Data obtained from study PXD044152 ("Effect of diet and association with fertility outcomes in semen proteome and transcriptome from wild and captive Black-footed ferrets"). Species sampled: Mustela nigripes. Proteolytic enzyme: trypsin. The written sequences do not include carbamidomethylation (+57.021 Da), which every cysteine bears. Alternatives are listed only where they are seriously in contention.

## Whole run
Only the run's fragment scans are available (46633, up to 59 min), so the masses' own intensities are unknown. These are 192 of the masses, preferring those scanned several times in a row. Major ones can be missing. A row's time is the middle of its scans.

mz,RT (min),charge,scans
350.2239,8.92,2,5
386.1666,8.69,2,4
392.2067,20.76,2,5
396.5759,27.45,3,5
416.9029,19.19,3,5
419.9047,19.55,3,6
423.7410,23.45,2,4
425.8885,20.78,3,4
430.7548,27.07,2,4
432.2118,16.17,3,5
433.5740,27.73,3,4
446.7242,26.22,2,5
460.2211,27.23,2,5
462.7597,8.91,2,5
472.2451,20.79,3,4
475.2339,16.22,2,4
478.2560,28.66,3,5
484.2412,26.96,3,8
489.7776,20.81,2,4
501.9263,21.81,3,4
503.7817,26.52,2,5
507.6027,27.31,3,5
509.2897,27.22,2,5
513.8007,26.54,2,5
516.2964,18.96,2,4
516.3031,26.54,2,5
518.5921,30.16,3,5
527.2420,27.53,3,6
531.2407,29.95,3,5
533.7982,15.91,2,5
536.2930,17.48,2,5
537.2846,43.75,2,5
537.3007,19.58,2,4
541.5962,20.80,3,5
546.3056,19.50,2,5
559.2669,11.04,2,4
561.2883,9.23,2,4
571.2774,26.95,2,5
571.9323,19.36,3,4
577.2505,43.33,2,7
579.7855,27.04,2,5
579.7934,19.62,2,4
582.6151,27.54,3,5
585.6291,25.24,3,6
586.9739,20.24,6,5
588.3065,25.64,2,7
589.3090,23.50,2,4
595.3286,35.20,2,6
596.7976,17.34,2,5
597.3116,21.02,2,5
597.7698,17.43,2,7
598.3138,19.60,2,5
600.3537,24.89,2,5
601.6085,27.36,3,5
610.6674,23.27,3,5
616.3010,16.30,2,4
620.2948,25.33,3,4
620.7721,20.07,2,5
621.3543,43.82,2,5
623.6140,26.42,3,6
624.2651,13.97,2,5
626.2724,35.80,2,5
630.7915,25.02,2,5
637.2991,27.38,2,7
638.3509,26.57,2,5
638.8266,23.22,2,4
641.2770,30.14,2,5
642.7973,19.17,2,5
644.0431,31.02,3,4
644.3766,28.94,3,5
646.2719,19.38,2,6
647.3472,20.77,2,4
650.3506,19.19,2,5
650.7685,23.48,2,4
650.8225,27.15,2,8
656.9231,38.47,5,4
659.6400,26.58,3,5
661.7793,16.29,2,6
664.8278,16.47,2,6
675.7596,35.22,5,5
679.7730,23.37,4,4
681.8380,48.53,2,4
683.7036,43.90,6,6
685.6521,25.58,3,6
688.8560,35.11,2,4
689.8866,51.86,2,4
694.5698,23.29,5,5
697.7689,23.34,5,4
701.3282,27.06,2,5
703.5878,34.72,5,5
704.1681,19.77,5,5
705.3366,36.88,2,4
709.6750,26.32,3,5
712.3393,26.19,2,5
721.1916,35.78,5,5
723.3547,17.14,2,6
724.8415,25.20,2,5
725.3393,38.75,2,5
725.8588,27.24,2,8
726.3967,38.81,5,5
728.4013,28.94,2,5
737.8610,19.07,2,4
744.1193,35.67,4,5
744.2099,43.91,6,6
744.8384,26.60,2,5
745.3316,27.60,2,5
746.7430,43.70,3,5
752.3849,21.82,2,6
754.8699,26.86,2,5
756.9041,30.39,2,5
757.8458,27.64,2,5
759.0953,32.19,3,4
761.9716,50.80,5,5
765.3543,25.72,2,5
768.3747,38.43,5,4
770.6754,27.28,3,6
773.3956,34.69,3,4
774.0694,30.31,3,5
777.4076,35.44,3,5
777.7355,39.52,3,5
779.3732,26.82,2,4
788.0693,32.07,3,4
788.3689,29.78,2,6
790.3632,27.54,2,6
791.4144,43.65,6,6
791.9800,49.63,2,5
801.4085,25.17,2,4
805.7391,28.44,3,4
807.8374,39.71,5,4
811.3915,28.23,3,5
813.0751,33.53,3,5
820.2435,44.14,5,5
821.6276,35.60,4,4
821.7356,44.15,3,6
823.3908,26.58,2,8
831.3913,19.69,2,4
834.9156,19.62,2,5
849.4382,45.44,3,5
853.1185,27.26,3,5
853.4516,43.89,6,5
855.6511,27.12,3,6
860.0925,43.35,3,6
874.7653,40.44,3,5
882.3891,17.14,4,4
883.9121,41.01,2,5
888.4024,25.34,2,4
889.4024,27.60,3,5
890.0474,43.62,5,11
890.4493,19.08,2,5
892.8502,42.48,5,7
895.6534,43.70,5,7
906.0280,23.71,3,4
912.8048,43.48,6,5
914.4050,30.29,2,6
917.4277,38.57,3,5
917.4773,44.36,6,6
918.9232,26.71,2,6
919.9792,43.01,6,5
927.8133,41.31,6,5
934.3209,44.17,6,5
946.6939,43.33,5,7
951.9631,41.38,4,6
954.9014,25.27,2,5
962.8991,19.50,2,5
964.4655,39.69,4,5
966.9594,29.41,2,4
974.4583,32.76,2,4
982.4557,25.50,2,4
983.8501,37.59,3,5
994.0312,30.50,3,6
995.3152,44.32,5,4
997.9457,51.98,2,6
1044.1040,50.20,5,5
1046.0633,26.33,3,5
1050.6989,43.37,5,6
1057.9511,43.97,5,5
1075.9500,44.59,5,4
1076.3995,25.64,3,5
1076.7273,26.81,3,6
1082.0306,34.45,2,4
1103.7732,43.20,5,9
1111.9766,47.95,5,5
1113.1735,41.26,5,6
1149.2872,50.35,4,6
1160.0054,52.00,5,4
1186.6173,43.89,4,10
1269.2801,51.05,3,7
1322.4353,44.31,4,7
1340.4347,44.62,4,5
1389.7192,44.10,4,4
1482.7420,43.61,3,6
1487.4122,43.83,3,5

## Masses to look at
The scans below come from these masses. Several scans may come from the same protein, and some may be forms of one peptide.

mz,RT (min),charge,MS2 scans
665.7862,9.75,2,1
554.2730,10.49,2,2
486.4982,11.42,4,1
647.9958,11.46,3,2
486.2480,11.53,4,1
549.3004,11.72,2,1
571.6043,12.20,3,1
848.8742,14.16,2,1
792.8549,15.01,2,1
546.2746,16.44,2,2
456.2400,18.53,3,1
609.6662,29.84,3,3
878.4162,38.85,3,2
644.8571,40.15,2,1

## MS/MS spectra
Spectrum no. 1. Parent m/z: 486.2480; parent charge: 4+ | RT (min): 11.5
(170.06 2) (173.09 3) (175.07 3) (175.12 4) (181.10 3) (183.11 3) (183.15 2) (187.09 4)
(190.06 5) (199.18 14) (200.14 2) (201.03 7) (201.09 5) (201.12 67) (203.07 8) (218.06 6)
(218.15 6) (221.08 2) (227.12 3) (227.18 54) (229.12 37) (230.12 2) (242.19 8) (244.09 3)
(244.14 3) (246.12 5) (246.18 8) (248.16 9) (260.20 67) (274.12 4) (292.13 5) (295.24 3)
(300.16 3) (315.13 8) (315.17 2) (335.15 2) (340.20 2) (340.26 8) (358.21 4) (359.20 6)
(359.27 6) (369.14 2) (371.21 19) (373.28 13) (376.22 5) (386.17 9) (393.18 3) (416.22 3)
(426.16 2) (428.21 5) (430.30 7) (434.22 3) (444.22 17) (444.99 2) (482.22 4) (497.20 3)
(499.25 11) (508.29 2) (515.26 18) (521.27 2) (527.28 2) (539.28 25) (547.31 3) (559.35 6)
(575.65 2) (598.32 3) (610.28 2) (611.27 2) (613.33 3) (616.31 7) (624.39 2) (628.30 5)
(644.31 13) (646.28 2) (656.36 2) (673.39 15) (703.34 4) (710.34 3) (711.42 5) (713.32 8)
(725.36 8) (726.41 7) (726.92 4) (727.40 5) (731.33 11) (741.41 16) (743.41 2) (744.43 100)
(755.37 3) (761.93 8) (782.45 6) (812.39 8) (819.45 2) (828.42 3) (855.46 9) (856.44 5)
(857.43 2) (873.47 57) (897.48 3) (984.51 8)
Peak identities: a2 (190.06) | y2-H2O (200.14) | y2-NH3 (201.12) | b2 (218.06) | y2 (218.15) | y7^2 (371.21) | y4 (434.22) | y14^3 (508.29) | y5 (547.31) | y16^3 (575.65) | y13^2 (726.41) | y7 (741.41) | y14^2 (761.93) | y15^2 (819.45)
Candidates:
  GCSDASERPIKPPLSEAK (strong)

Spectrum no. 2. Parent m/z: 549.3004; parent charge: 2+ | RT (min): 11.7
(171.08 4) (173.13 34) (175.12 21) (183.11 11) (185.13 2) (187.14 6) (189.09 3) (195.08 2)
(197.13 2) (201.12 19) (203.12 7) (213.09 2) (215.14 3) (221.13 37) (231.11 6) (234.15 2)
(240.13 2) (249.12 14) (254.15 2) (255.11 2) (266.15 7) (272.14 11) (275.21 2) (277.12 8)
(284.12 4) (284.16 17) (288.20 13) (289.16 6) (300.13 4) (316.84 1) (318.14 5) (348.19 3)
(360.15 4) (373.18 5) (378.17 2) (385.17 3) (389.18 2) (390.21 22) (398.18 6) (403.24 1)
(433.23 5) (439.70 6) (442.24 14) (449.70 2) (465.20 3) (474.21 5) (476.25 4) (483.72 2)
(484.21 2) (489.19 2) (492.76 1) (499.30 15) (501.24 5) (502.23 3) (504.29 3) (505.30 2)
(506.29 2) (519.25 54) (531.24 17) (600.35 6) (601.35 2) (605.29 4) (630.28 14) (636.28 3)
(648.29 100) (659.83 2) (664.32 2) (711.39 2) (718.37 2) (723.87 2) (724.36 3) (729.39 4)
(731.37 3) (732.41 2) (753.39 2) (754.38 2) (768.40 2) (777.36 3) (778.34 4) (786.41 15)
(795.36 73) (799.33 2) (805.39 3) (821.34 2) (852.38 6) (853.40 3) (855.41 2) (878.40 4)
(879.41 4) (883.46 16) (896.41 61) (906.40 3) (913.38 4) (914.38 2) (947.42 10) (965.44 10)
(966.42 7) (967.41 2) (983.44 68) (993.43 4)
Peak identities: y1 (175.12) | a2 (187.14) | b2-H2O (197.13) | b2 (215.14) | y9-H2O^2 (433.23) | y9^2 (442.24) | y10^2 (492.76) | y5 (499.30) | y6 (600.35) | y7 (729.39) | y8-H2O (768.40) | y8 (786.41) | y9 (883.46)
Candidates:
  ITPGETPAVGR (strong)
Probably co-isolated: LSTFEETNR, charge 2, m/z 548.77; its peaks: b2 (201.12) | y2 (289.16) | y3 (390.21) | y4 (519.25) | y5 (648.29) | y6 (795.36) | y7 (896.41) | y8 (983.44)

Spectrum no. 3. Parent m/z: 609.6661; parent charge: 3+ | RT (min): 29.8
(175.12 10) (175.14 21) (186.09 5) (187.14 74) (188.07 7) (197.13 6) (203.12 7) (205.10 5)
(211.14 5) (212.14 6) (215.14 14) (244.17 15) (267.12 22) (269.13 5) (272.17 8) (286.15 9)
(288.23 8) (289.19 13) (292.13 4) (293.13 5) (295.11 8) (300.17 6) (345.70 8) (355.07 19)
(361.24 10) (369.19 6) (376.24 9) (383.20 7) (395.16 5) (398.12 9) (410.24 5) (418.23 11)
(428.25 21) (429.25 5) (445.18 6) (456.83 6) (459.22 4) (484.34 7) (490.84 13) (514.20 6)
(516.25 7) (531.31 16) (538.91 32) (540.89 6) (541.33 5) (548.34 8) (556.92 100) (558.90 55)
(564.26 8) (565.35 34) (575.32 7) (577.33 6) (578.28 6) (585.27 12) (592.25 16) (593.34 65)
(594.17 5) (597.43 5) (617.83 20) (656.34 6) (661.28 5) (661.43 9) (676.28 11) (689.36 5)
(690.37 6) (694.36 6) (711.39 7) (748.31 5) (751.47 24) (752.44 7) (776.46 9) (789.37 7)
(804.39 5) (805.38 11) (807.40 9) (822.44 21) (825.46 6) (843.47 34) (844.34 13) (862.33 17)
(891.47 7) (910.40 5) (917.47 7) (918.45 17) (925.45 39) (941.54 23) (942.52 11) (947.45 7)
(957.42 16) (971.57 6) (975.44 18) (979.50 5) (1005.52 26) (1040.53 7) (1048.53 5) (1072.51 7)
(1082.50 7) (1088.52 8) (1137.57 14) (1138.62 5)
Peak identities: y2 (244.17) | b2-NH3 (269.13) | b2 (286.15) | b6^2 (345.70) | y7^2 (376.24) | b3 (383.20) | y4-H2O (410.24) | y4 (428.25) | y5 (541.33) | a5 (565.35) | b5-H2O (575.32) | b5 (593.34) | y11^2 (617.83) | y7 (751.47)
Candidates:
  ERPPLPPCEPLLPSPK (very strong)

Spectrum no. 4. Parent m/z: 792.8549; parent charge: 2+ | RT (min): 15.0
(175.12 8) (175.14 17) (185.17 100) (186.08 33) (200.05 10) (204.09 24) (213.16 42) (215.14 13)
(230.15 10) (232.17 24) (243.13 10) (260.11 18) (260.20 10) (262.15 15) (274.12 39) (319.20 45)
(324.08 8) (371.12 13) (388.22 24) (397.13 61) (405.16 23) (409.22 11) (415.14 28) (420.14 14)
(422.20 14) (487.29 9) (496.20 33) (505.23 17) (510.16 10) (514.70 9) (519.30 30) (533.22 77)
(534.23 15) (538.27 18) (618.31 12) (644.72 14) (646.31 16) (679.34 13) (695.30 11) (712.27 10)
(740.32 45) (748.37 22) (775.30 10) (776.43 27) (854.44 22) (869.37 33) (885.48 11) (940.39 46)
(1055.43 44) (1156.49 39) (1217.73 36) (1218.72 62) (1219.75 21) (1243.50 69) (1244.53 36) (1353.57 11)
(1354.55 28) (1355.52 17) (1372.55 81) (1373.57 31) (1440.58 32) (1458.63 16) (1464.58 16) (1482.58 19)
Peak identities: y1 (175.12) | a2 (185.17) | b2 (213.16) | y2 (262.15) | y3 (409.22) | y4 (538.27) | y6 (740.32) | y7 (869.37) | y8 (940.39) | y9 (1055.43) | y10 (1156.49) | y11 (1243.50) | y12-H2O (1354.55) | y12-NH3 (1355.52) | y12 (1372.55)
Candidates:
  VIESTDAESDEFSR (very strong)

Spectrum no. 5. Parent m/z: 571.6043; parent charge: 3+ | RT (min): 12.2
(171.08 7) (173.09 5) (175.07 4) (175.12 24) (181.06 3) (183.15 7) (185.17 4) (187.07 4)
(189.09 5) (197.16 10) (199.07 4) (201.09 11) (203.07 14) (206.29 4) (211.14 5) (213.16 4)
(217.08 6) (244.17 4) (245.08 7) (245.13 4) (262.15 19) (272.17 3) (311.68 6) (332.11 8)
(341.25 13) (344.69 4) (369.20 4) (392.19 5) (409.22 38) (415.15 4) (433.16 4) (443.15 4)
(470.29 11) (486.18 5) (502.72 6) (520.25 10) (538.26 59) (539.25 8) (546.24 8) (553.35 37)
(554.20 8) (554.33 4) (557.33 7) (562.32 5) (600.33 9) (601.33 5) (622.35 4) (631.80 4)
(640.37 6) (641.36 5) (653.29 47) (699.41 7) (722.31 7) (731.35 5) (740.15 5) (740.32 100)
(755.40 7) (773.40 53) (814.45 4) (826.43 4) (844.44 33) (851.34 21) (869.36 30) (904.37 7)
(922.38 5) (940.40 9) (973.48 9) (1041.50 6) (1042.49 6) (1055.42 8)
Relative to scan 4, this peptide measures about 128.10 Da heavier. Shared peaks include that scan's y1, y2, y3, y4, y6, y7 and y8. Shifted by that mass: scan 4's b2 to 341.25 (b3 here).
Peak identities: int ST-H2O (171.08) | int AE-CO (173.09) | y1 (175.12) | int VI-CO (185.17) | int DA (187.07) | int ST (189.09) | int ES-H2O (199.07) | int AE (201.09) | int SD (203.07) | b2-NH3 (211.14) | int VI (213.16) | int ES (217.08) | int DE (245.08) | y2-NH3 (245.13) | y2 (262.15) | int ESD (332.11) | b3 (341.25) | y3-NH3 (392.19) | y3 (409.22) | b4 (470.29) | y4-H2O (520.25) | y4 (538.26) | b5 (557.33) | y5 (653.29) | y6-H2O (722.31) | y6 (740.32) | b7-H2O (755.40) | b7 (773.40) | b8-H2O (826.43) | b8 (844.44) | y7-H2O (851.34) | y7 (869.36) | y8 (940.40) | b9 (973.48)
Candidates:
  KVIESTDAESDEFSR (very strong)

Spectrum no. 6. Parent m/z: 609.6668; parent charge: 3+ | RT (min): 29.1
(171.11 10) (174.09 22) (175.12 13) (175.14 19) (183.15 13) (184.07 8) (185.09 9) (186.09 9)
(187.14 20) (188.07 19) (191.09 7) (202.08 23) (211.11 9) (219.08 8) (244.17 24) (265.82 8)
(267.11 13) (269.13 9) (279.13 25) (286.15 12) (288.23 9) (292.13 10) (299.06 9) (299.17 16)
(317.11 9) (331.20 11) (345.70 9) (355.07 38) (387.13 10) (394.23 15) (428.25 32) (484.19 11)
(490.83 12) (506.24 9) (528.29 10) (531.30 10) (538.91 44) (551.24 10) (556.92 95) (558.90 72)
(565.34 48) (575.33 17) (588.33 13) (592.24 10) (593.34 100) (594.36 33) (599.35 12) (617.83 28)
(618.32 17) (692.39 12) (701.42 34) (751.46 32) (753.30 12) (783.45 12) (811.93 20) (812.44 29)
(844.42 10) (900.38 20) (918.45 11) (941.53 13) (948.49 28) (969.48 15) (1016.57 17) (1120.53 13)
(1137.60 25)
Same precursor as scan 3. Shared peaks include scan 3's b2, b5, b6^2, y2, y4, y7 and y11^2.
Peak identities: y2 (244.17) | b2-NH3 (269.13) | b2 (286.15) | b6^2 (345.70) | int PCE (387.13) | b7^2 (394.23) | y4 (428.25) | a5 (565.34) | b5-H2O (575.33) | b5 (593.34) | y11^2 (617.83) | y7 (751.46) | y10 (1137.60)
Candidates:
  ERPPLPPCEPLLPSPK (very strong)

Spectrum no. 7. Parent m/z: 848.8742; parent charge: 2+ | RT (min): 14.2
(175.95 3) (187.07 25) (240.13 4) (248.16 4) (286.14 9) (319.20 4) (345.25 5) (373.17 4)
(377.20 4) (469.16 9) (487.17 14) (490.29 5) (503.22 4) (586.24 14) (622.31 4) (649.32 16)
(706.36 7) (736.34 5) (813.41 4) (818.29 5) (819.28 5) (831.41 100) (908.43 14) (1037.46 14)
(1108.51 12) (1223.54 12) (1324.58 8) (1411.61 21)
Peak identities: b2 (187.07) | y2 (248.16) | b3 (286.14) | b4 (373.17) | y3 (377.20) | y4 (490.29) | y6 (706.36) | y8 (908.43) | y9 (1037.46) | y10 (1108.51) | y12 (1324.58) | y13 (1411.61)
Candidates:
  DAVSTDAESDSELETK (very strong)

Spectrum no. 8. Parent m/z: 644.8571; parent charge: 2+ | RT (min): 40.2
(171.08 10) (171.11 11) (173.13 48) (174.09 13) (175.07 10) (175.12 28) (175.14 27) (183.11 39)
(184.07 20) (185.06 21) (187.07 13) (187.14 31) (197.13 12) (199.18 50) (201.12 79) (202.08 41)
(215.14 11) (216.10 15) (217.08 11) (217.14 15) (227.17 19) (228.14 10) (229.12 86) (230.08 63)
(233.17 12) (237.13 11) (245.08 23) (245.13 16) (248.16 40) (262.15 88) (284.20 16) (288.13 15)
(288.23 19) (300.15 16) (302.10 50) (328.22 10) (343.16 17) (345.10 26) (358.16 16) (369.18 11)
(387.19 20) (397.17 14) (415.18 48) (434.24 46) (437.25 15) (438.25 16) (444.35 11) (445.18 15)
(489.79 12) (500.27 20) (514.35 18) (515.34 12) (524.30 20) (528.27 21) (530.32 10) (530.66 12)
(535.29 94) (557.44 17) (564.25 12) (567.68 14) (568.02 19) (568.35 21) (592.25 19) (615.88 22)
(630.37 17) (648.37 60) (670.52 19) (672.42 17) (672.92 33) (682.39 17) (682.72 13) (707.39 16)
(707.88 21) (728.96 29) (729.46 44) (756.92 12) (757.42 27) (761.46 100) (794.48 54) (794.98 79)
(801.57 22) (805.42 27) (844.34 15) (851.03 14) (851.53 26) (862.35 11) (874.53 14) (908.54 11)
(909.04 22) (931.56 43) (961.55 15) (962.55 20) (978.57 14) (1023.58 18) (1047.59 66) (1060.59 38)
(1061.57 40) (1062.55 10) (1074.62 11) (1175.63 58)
Peak identities: a2 (201.12) | b2 (229.12) | y2 (248.16) | int GIL (284.20) | int EGI (300.15) | int DEG (302.10) | int LIT (328.22) | b3 (358.16) | a4 (387.19) | b4-H2O (397.17) | b4 (415.18) | y3 (434.24) | a5 (500.27) | b5 (528.27) | y4 (535.29) | y5 (648.37) | y6 (761.46) | y7 (874.53) | y8 (931.56) | y10 (1175.63)
Candidates:
  IDEGILITWTK (strong)

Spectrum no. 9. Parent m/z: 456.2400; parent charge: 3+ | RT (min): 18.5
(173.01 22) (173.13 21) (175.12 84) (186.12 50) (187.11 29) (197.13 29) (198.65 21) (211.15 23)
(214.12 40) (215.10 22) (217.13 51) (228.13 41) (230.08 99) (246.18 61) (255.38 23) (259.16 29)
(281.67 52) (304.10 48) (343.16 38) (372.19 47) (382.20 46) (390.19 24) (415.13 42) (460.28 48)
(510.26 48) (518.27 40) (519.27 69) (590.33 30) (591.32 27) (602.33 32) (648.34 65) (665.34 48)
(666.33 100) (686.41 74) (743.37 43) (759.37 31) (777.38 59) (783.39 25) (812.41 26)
Peak identities: y3^2 (173.13) | y2 (246.18) | int GMD (304.10) | int GVEG (343.16) | y4 (460.28) | b6 (590.33) | y5 (591.32) | y6 (648.34) | b8-NH3 (759.37) | y7 (777.38)
Candidates:
  FKASGVEGMDVVK (very strong)

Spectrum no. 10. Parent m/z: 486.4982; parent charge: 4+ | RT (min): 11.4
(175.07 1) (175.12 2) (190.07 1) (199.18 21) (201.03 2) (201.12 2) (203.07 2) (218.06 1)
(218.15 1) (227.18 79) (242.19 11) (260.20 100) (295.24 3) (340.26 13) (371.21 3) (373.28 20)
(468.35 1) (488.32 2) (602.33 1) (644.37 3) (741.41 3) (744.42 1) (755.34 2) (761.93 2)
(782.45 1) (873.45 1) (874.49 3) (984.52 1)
Peak identities: a2 (190.07) | y2-NH3 (201.12) | b2 (218.06) | y2 (218.15) | y7^2 (371.21) | y6 (644.37) | y7 (741.41) | y14^2 (761.93)
Candidates:
  GCSDASERPIKPPLSEAK with an M+1 precursor (strong)

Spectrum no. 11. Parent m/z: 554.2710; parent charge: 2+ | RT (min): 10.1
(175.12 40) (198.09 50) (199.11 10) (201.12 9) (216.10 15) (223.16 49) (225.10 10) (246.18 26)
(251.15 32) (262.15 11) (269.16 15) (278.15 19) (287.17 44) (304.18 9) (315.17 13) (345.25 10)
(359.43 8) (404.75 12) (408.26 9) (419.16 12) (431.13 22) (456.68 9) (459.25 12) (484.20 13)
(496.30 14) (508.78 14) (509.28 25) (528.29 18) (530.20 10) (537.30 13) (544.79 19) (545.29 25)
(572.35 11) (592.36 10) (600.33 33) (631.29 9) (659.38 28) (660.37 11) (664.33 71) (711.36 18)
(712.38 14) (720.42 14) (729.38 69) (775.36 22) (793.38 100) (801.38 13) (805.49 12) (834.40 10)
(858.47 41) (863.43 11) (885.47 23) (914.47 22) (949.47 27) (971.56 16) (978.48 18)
Peak identities: b3-H2O (198.09) | b3 (216.10) | y2 (246.18) | a4 (287.17) | b4 (315.17) | y3 (345.25) | int GM[Oxidation]DV (419.16) | y6-CH4SO (600.33) | y6 (664.33) | y7-CH4SO (729.38) | y7-H2O (775.36) | y7 (793.38) | y9-CH4SO (885.47) | y9 (949.47)
Candidates:
  ASGVEGM[Oxidation]DVVK (very strong)

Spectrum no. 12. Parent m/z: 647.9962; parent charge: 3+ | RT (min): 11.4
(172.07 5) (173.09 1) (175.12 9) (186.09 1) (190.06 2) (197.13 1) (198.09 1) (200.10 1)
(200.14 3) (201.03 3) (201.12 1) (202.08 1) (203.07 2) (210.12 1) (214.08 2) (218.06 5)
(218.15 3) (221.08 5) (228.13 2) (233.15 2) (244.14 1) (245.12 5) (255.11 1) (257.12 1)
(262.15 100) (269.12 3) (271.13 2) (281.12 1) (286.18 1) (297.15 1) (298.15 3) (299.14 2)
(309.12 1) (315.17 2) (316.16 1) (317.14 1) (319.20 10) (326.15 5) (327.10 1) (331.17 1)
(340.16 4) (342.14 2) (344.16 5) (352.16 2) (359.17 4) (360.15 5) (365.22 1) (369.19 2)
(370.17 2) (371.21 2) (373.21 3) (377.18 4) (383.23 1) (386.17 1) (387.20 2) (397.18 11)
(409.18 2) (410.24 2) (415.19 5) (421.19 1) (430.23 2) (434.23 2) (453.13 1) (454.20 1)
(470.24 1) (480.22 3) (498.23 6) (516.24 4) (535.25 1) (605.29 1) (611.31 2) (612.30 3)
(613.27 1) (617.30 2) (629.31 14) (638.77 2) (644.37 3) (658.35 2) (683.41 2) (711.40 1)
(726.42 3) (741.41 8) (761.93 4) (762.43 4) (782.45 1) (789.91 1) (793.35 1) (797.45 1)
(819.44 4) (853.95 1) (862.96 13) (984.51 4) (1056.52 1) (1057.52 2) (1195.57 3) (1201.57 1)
The same neutral mass as scan 1, at another charge and at about the same time. Recurring here: scan 1's b2, y2, y4, y7, y7^2, y13^2, y14^2 and y15^2.
Peak identities: a2 (190.06) | y2-H2O (200.14) | y2-NH3 (201.12) | b2 (218.06) | y2 (218.15) | y7^2 (371.21) | y4 (434.23) | y6 (644.37) | y13^2 (726.42) | y7 (741.41) | y14^2 (761.93) | y14^2 13C (762.43) | y15^2 (819.44) | y16-H2O^2 (853.95) | y16^2 (862.96) | b11 (1201.57)
Candidates:
  GCSDASERPIKPPLSEAK (strong)

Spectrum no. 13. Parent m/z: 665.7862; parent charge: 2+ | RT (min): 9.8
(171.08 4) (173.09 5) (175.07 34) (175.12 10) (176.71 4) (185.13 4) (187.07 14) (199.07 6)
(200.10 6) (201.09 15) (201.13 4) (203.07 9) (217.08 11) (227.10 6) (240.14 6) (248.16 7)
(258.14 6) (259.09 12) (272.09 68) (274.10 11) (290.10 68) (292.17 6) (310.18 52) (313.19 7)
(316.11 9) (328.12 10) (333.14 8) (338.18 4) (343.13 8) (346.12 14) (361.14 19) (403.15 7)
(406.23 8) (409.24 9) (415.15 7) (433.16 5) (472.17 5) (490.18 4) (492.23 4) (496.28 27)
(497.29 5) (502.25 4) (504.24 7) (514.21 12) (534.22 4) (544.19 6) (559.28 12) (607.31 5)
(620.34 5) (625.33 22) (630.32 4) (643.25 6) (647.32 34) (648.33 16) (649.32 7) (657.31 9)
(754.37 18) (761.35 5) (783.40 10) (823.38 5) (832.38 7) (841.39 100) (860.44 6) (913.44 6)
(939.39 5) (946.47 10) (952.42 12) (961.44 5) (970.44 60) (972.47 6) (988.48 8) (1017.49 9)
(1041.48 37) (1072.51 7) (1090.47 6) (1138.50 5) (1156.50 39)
Peak identities: int AE-CO (173.09) | b2 (175.07) | int DA (187.07) | int ES-H2O (199.07) | int AE (201.09) | int SD (203.07) | int ES (217.08) | int EE (259.09) | b3-H2O (272.09) | int SDA (274.10) | b3 (290.10) | y2-H2O (292.17) | y2 (310.18) | int DAE (316.11) | int ESE-H2O (328.12) | a4 (333.14) | b4-H2O (343.13) | int ESE (346.12) | b4 (361.14) | int SDAE (403.15) | y3 (409.24) | int SEES (433.16) | b5-H2O (472.17) | b5 (490.18) | y4 (496.28) | y5-H2O (607.31) | y5 (625.33) | y6 (754.37) | y7-H2O (823.38) | y7 (841.39) | y8-H2O (952.42) | y8 (970.44) | y9 (1041.48) | y10-H2O (1138.50) | y10 (1156.50)
Candidates:
  SSDAESEESVYK (very strong)

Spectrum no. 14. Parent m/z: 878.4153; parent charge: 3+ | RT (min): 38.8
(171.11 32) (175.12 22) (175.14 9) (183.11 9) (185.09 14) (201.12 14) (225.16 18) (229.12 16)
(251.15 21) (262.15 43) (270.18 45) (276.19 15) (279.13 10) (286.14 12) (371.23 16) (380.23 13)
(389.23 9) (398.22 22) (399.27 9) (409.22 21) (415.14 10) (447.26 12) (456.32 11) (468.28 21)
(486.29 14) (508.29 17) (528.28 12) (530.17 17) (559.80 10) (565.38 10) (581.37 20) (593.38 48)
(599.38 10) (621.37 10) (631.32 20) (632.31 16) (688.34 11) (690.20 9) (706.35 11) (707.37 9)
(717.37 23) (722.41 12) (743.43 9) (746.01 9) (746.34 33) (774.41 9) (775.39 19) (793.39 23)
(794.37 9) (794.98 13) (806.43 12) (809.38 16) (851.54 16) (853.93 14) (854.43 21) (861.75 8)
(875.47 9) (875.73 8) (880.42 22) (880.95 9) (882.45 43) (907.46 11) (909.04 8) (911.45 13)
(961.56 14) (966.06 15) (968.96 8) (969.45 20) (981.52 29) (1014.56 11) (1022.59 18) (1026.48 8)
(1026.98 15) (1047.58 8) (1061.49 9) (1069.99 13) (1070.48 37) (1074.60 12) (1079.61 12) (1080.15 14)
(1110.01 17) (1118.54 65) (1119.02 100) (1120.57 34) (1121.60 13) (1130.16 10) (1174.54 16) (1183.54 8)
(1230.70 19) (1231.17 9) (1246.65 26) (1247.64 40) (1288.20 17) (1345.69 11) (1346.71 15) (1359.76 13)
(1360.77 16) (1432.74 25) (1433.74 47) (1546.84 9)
Peak identities: b2 (171.11) | y1 (175.12) | b3 (270.18) | y3 (409.22) | y4 (508.29) | y9^2 (559.80) | y5 (621.37) | y6 (722.41) | y7 (882.45) | y8 (981.52) | y10 (1246.65) | y11 (1345.69) | y12 (1432.74)
Candidates:
  LGVEPSDDDCISVQHVCTIVSFR (very strong)

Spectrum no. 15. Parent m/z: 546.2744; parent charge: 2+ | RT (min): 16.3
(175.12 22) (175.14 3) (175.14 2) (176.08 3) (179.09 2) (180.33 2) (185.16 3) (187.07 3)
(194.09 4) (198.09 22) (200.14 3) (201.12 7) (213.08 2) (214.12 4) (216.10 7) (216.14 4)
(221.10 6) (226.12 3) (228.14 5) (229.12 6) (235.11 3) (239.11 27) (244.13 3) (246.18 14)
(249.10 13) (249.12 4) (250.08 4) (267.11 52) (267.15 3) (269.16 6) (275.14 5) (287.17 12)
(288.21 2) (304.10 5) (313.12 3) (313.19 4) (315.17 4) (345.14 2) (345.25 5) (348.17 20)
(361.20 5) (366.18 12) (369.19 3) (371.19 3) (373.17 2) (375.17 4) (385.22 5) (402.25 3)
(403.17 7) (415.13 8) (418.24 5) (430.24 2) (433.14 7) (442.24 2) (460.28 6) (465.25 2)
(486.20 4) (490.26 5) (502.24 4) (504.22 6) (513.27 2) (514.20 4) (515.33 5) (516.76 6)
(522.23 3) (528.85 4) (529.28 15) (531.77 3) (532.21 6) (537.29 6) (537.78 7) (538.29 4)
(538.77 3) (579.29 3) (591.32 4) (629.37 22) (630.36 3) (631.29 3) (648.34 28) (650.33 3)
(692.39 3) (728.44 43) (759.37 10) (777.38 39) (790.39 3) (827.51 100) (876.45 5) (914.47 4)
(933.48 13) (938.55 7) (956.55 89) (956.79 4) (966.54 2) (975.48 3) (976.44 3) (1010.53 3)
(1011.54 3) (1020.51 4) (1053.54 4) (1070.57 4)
Compared with scan 11, the neutral mass is about 15.99 Da lighter. Shared peaks include that scan's b3, b4, y2 and y3. Shifted by that mass: that scan's y6 to 648.34, y7 to 777.38, y9 to 933.48.
Peak identities: b3-H2O (198.09) | b3 (216.10) | y2 (246.18) | a4 (287.17) | b4 (315.17) | y3 (345.25) | y4 (460.28) | y10-NH3^2 (502.24) | y5 (591.32) | y6 (648.34) | y7-H2O (759.37) | y7 (777.38) | y8 (876.45) | y9 (933.48) | y10 (1020.51)
Candidates:
  ASGVEGMDVVK (very strong)

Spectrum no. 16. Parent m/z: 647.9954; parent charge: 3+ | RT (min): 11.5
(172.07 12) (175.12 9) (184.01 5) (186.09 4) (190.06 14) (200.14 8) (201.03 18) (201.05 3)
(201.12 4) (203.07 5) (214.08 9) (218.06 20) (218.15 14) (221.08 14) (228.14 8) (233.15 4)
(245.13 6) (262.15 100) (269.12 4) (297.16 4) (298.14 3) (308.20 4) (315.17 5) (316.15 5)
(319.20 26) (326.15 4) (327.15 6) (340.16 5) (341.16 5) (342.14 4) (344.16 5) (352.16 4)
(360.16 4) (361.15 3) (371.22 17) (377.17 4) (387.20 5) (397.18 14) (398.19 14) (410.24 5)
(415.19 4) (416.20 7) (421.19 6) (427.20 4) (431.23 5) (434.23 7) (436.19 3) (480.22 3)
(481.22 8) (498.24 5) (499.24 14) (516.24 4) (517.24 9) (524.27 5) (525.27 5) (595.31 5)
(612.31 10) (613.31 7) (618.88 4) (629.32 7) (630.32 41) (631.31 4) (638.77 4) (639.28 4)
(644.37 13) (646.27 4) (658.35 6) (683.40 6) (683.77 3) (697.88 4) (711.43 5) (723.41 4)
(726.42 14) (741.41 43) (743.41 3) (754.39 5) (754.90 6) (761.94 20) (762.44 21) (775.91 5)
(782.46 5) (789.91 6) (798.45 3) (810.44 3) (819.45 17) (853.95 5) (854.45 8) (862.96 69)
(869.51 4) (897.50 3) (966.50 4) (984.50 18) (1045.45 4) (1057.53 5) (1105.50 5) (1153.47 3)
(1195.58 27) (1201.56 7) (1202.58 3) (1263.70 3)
The same neutral mass as scan 1, at another charge and at about the same time. Shared peaks include that scan's b2, y2, y4, y7, y7^2, y13^2, y14^2 and y15^2.
Peak identities: a2 (190.06) | y2-H2O (200.14) | y2-NH3 (201.12) | b2 (218.06) | y2 (218.15) | int PPL (308.20) | y7^2 (371.22) | y4 (434.23) | int PPLSEA (595.31) | y6 (644.37) | y7-H2O (723.41) | y13^2 (726.42) | y7 (741.41) | y14^2 (761.94) | y14^2 13C (762.44) | y15-H2O^2 (810.44) | y15^2 (819.45) | y16-NH3^2 (854.45) | y16^2 (862.96) | y8 (869.51) | b11 (1201.56)
Candidates:
  GCSDASERPIKPPLSEAK (very strong)

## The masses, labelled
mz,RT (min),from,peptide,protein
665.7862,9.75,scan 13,SSDAESEESVYK,CYLC1
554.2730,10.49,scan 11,ASGVEGM[Oxidation]DVVK,HK1
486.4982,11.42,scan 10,GCSDASERPIKPPLSEAK with an M+1 precursor,HK1
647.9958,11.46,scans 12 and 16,GCSDASERPIKPPLSEAK,HK1
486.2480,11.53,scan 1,GCSDASERPIKPPLSEAK,HK1
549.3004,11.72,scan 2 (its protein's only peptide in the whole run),ITPGETPAVGR,CTSW (rests on one peptide)
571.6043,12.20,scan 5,KVIESTDAESDEFSR,CYLC1
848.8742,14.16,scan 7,DAVSTDAESDSELETK,CYLC1
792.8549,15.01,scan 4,VIESTDAESDEFSR,CYLC1
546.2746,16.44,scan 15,ASGVEGMDVVK,HK1
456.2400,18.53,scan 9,FKASGVEGMDVVK,HK1
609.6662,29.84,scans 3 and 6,ERPPLPPCEPLLPSPK,CYLC1
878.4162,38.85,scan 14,LGVEPSDDDCISVQHVCTIVSFR,HK1
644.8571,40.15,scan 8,IDEGILITWTK,HK1

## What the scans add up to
- Scans 1, 8, 9, 10, 11, 12, 14, 15 and 16: 5 peptides of hexokinase (HK1, A0A8U0NI37, Mustela putorius). These scans cover residues 8-25, 167-177, 179-191 and 363-385 of its 921 residues.
- Scans 3, 4, 5, 6, 7 and 13: 5 peptides of Cylicin-1 isoform X1 (CYLC1, A0A8U0NC02, Mustela putorius). These scans cover residues 336-351, 454-468, 479-490 and 545-560 of its 591 residues.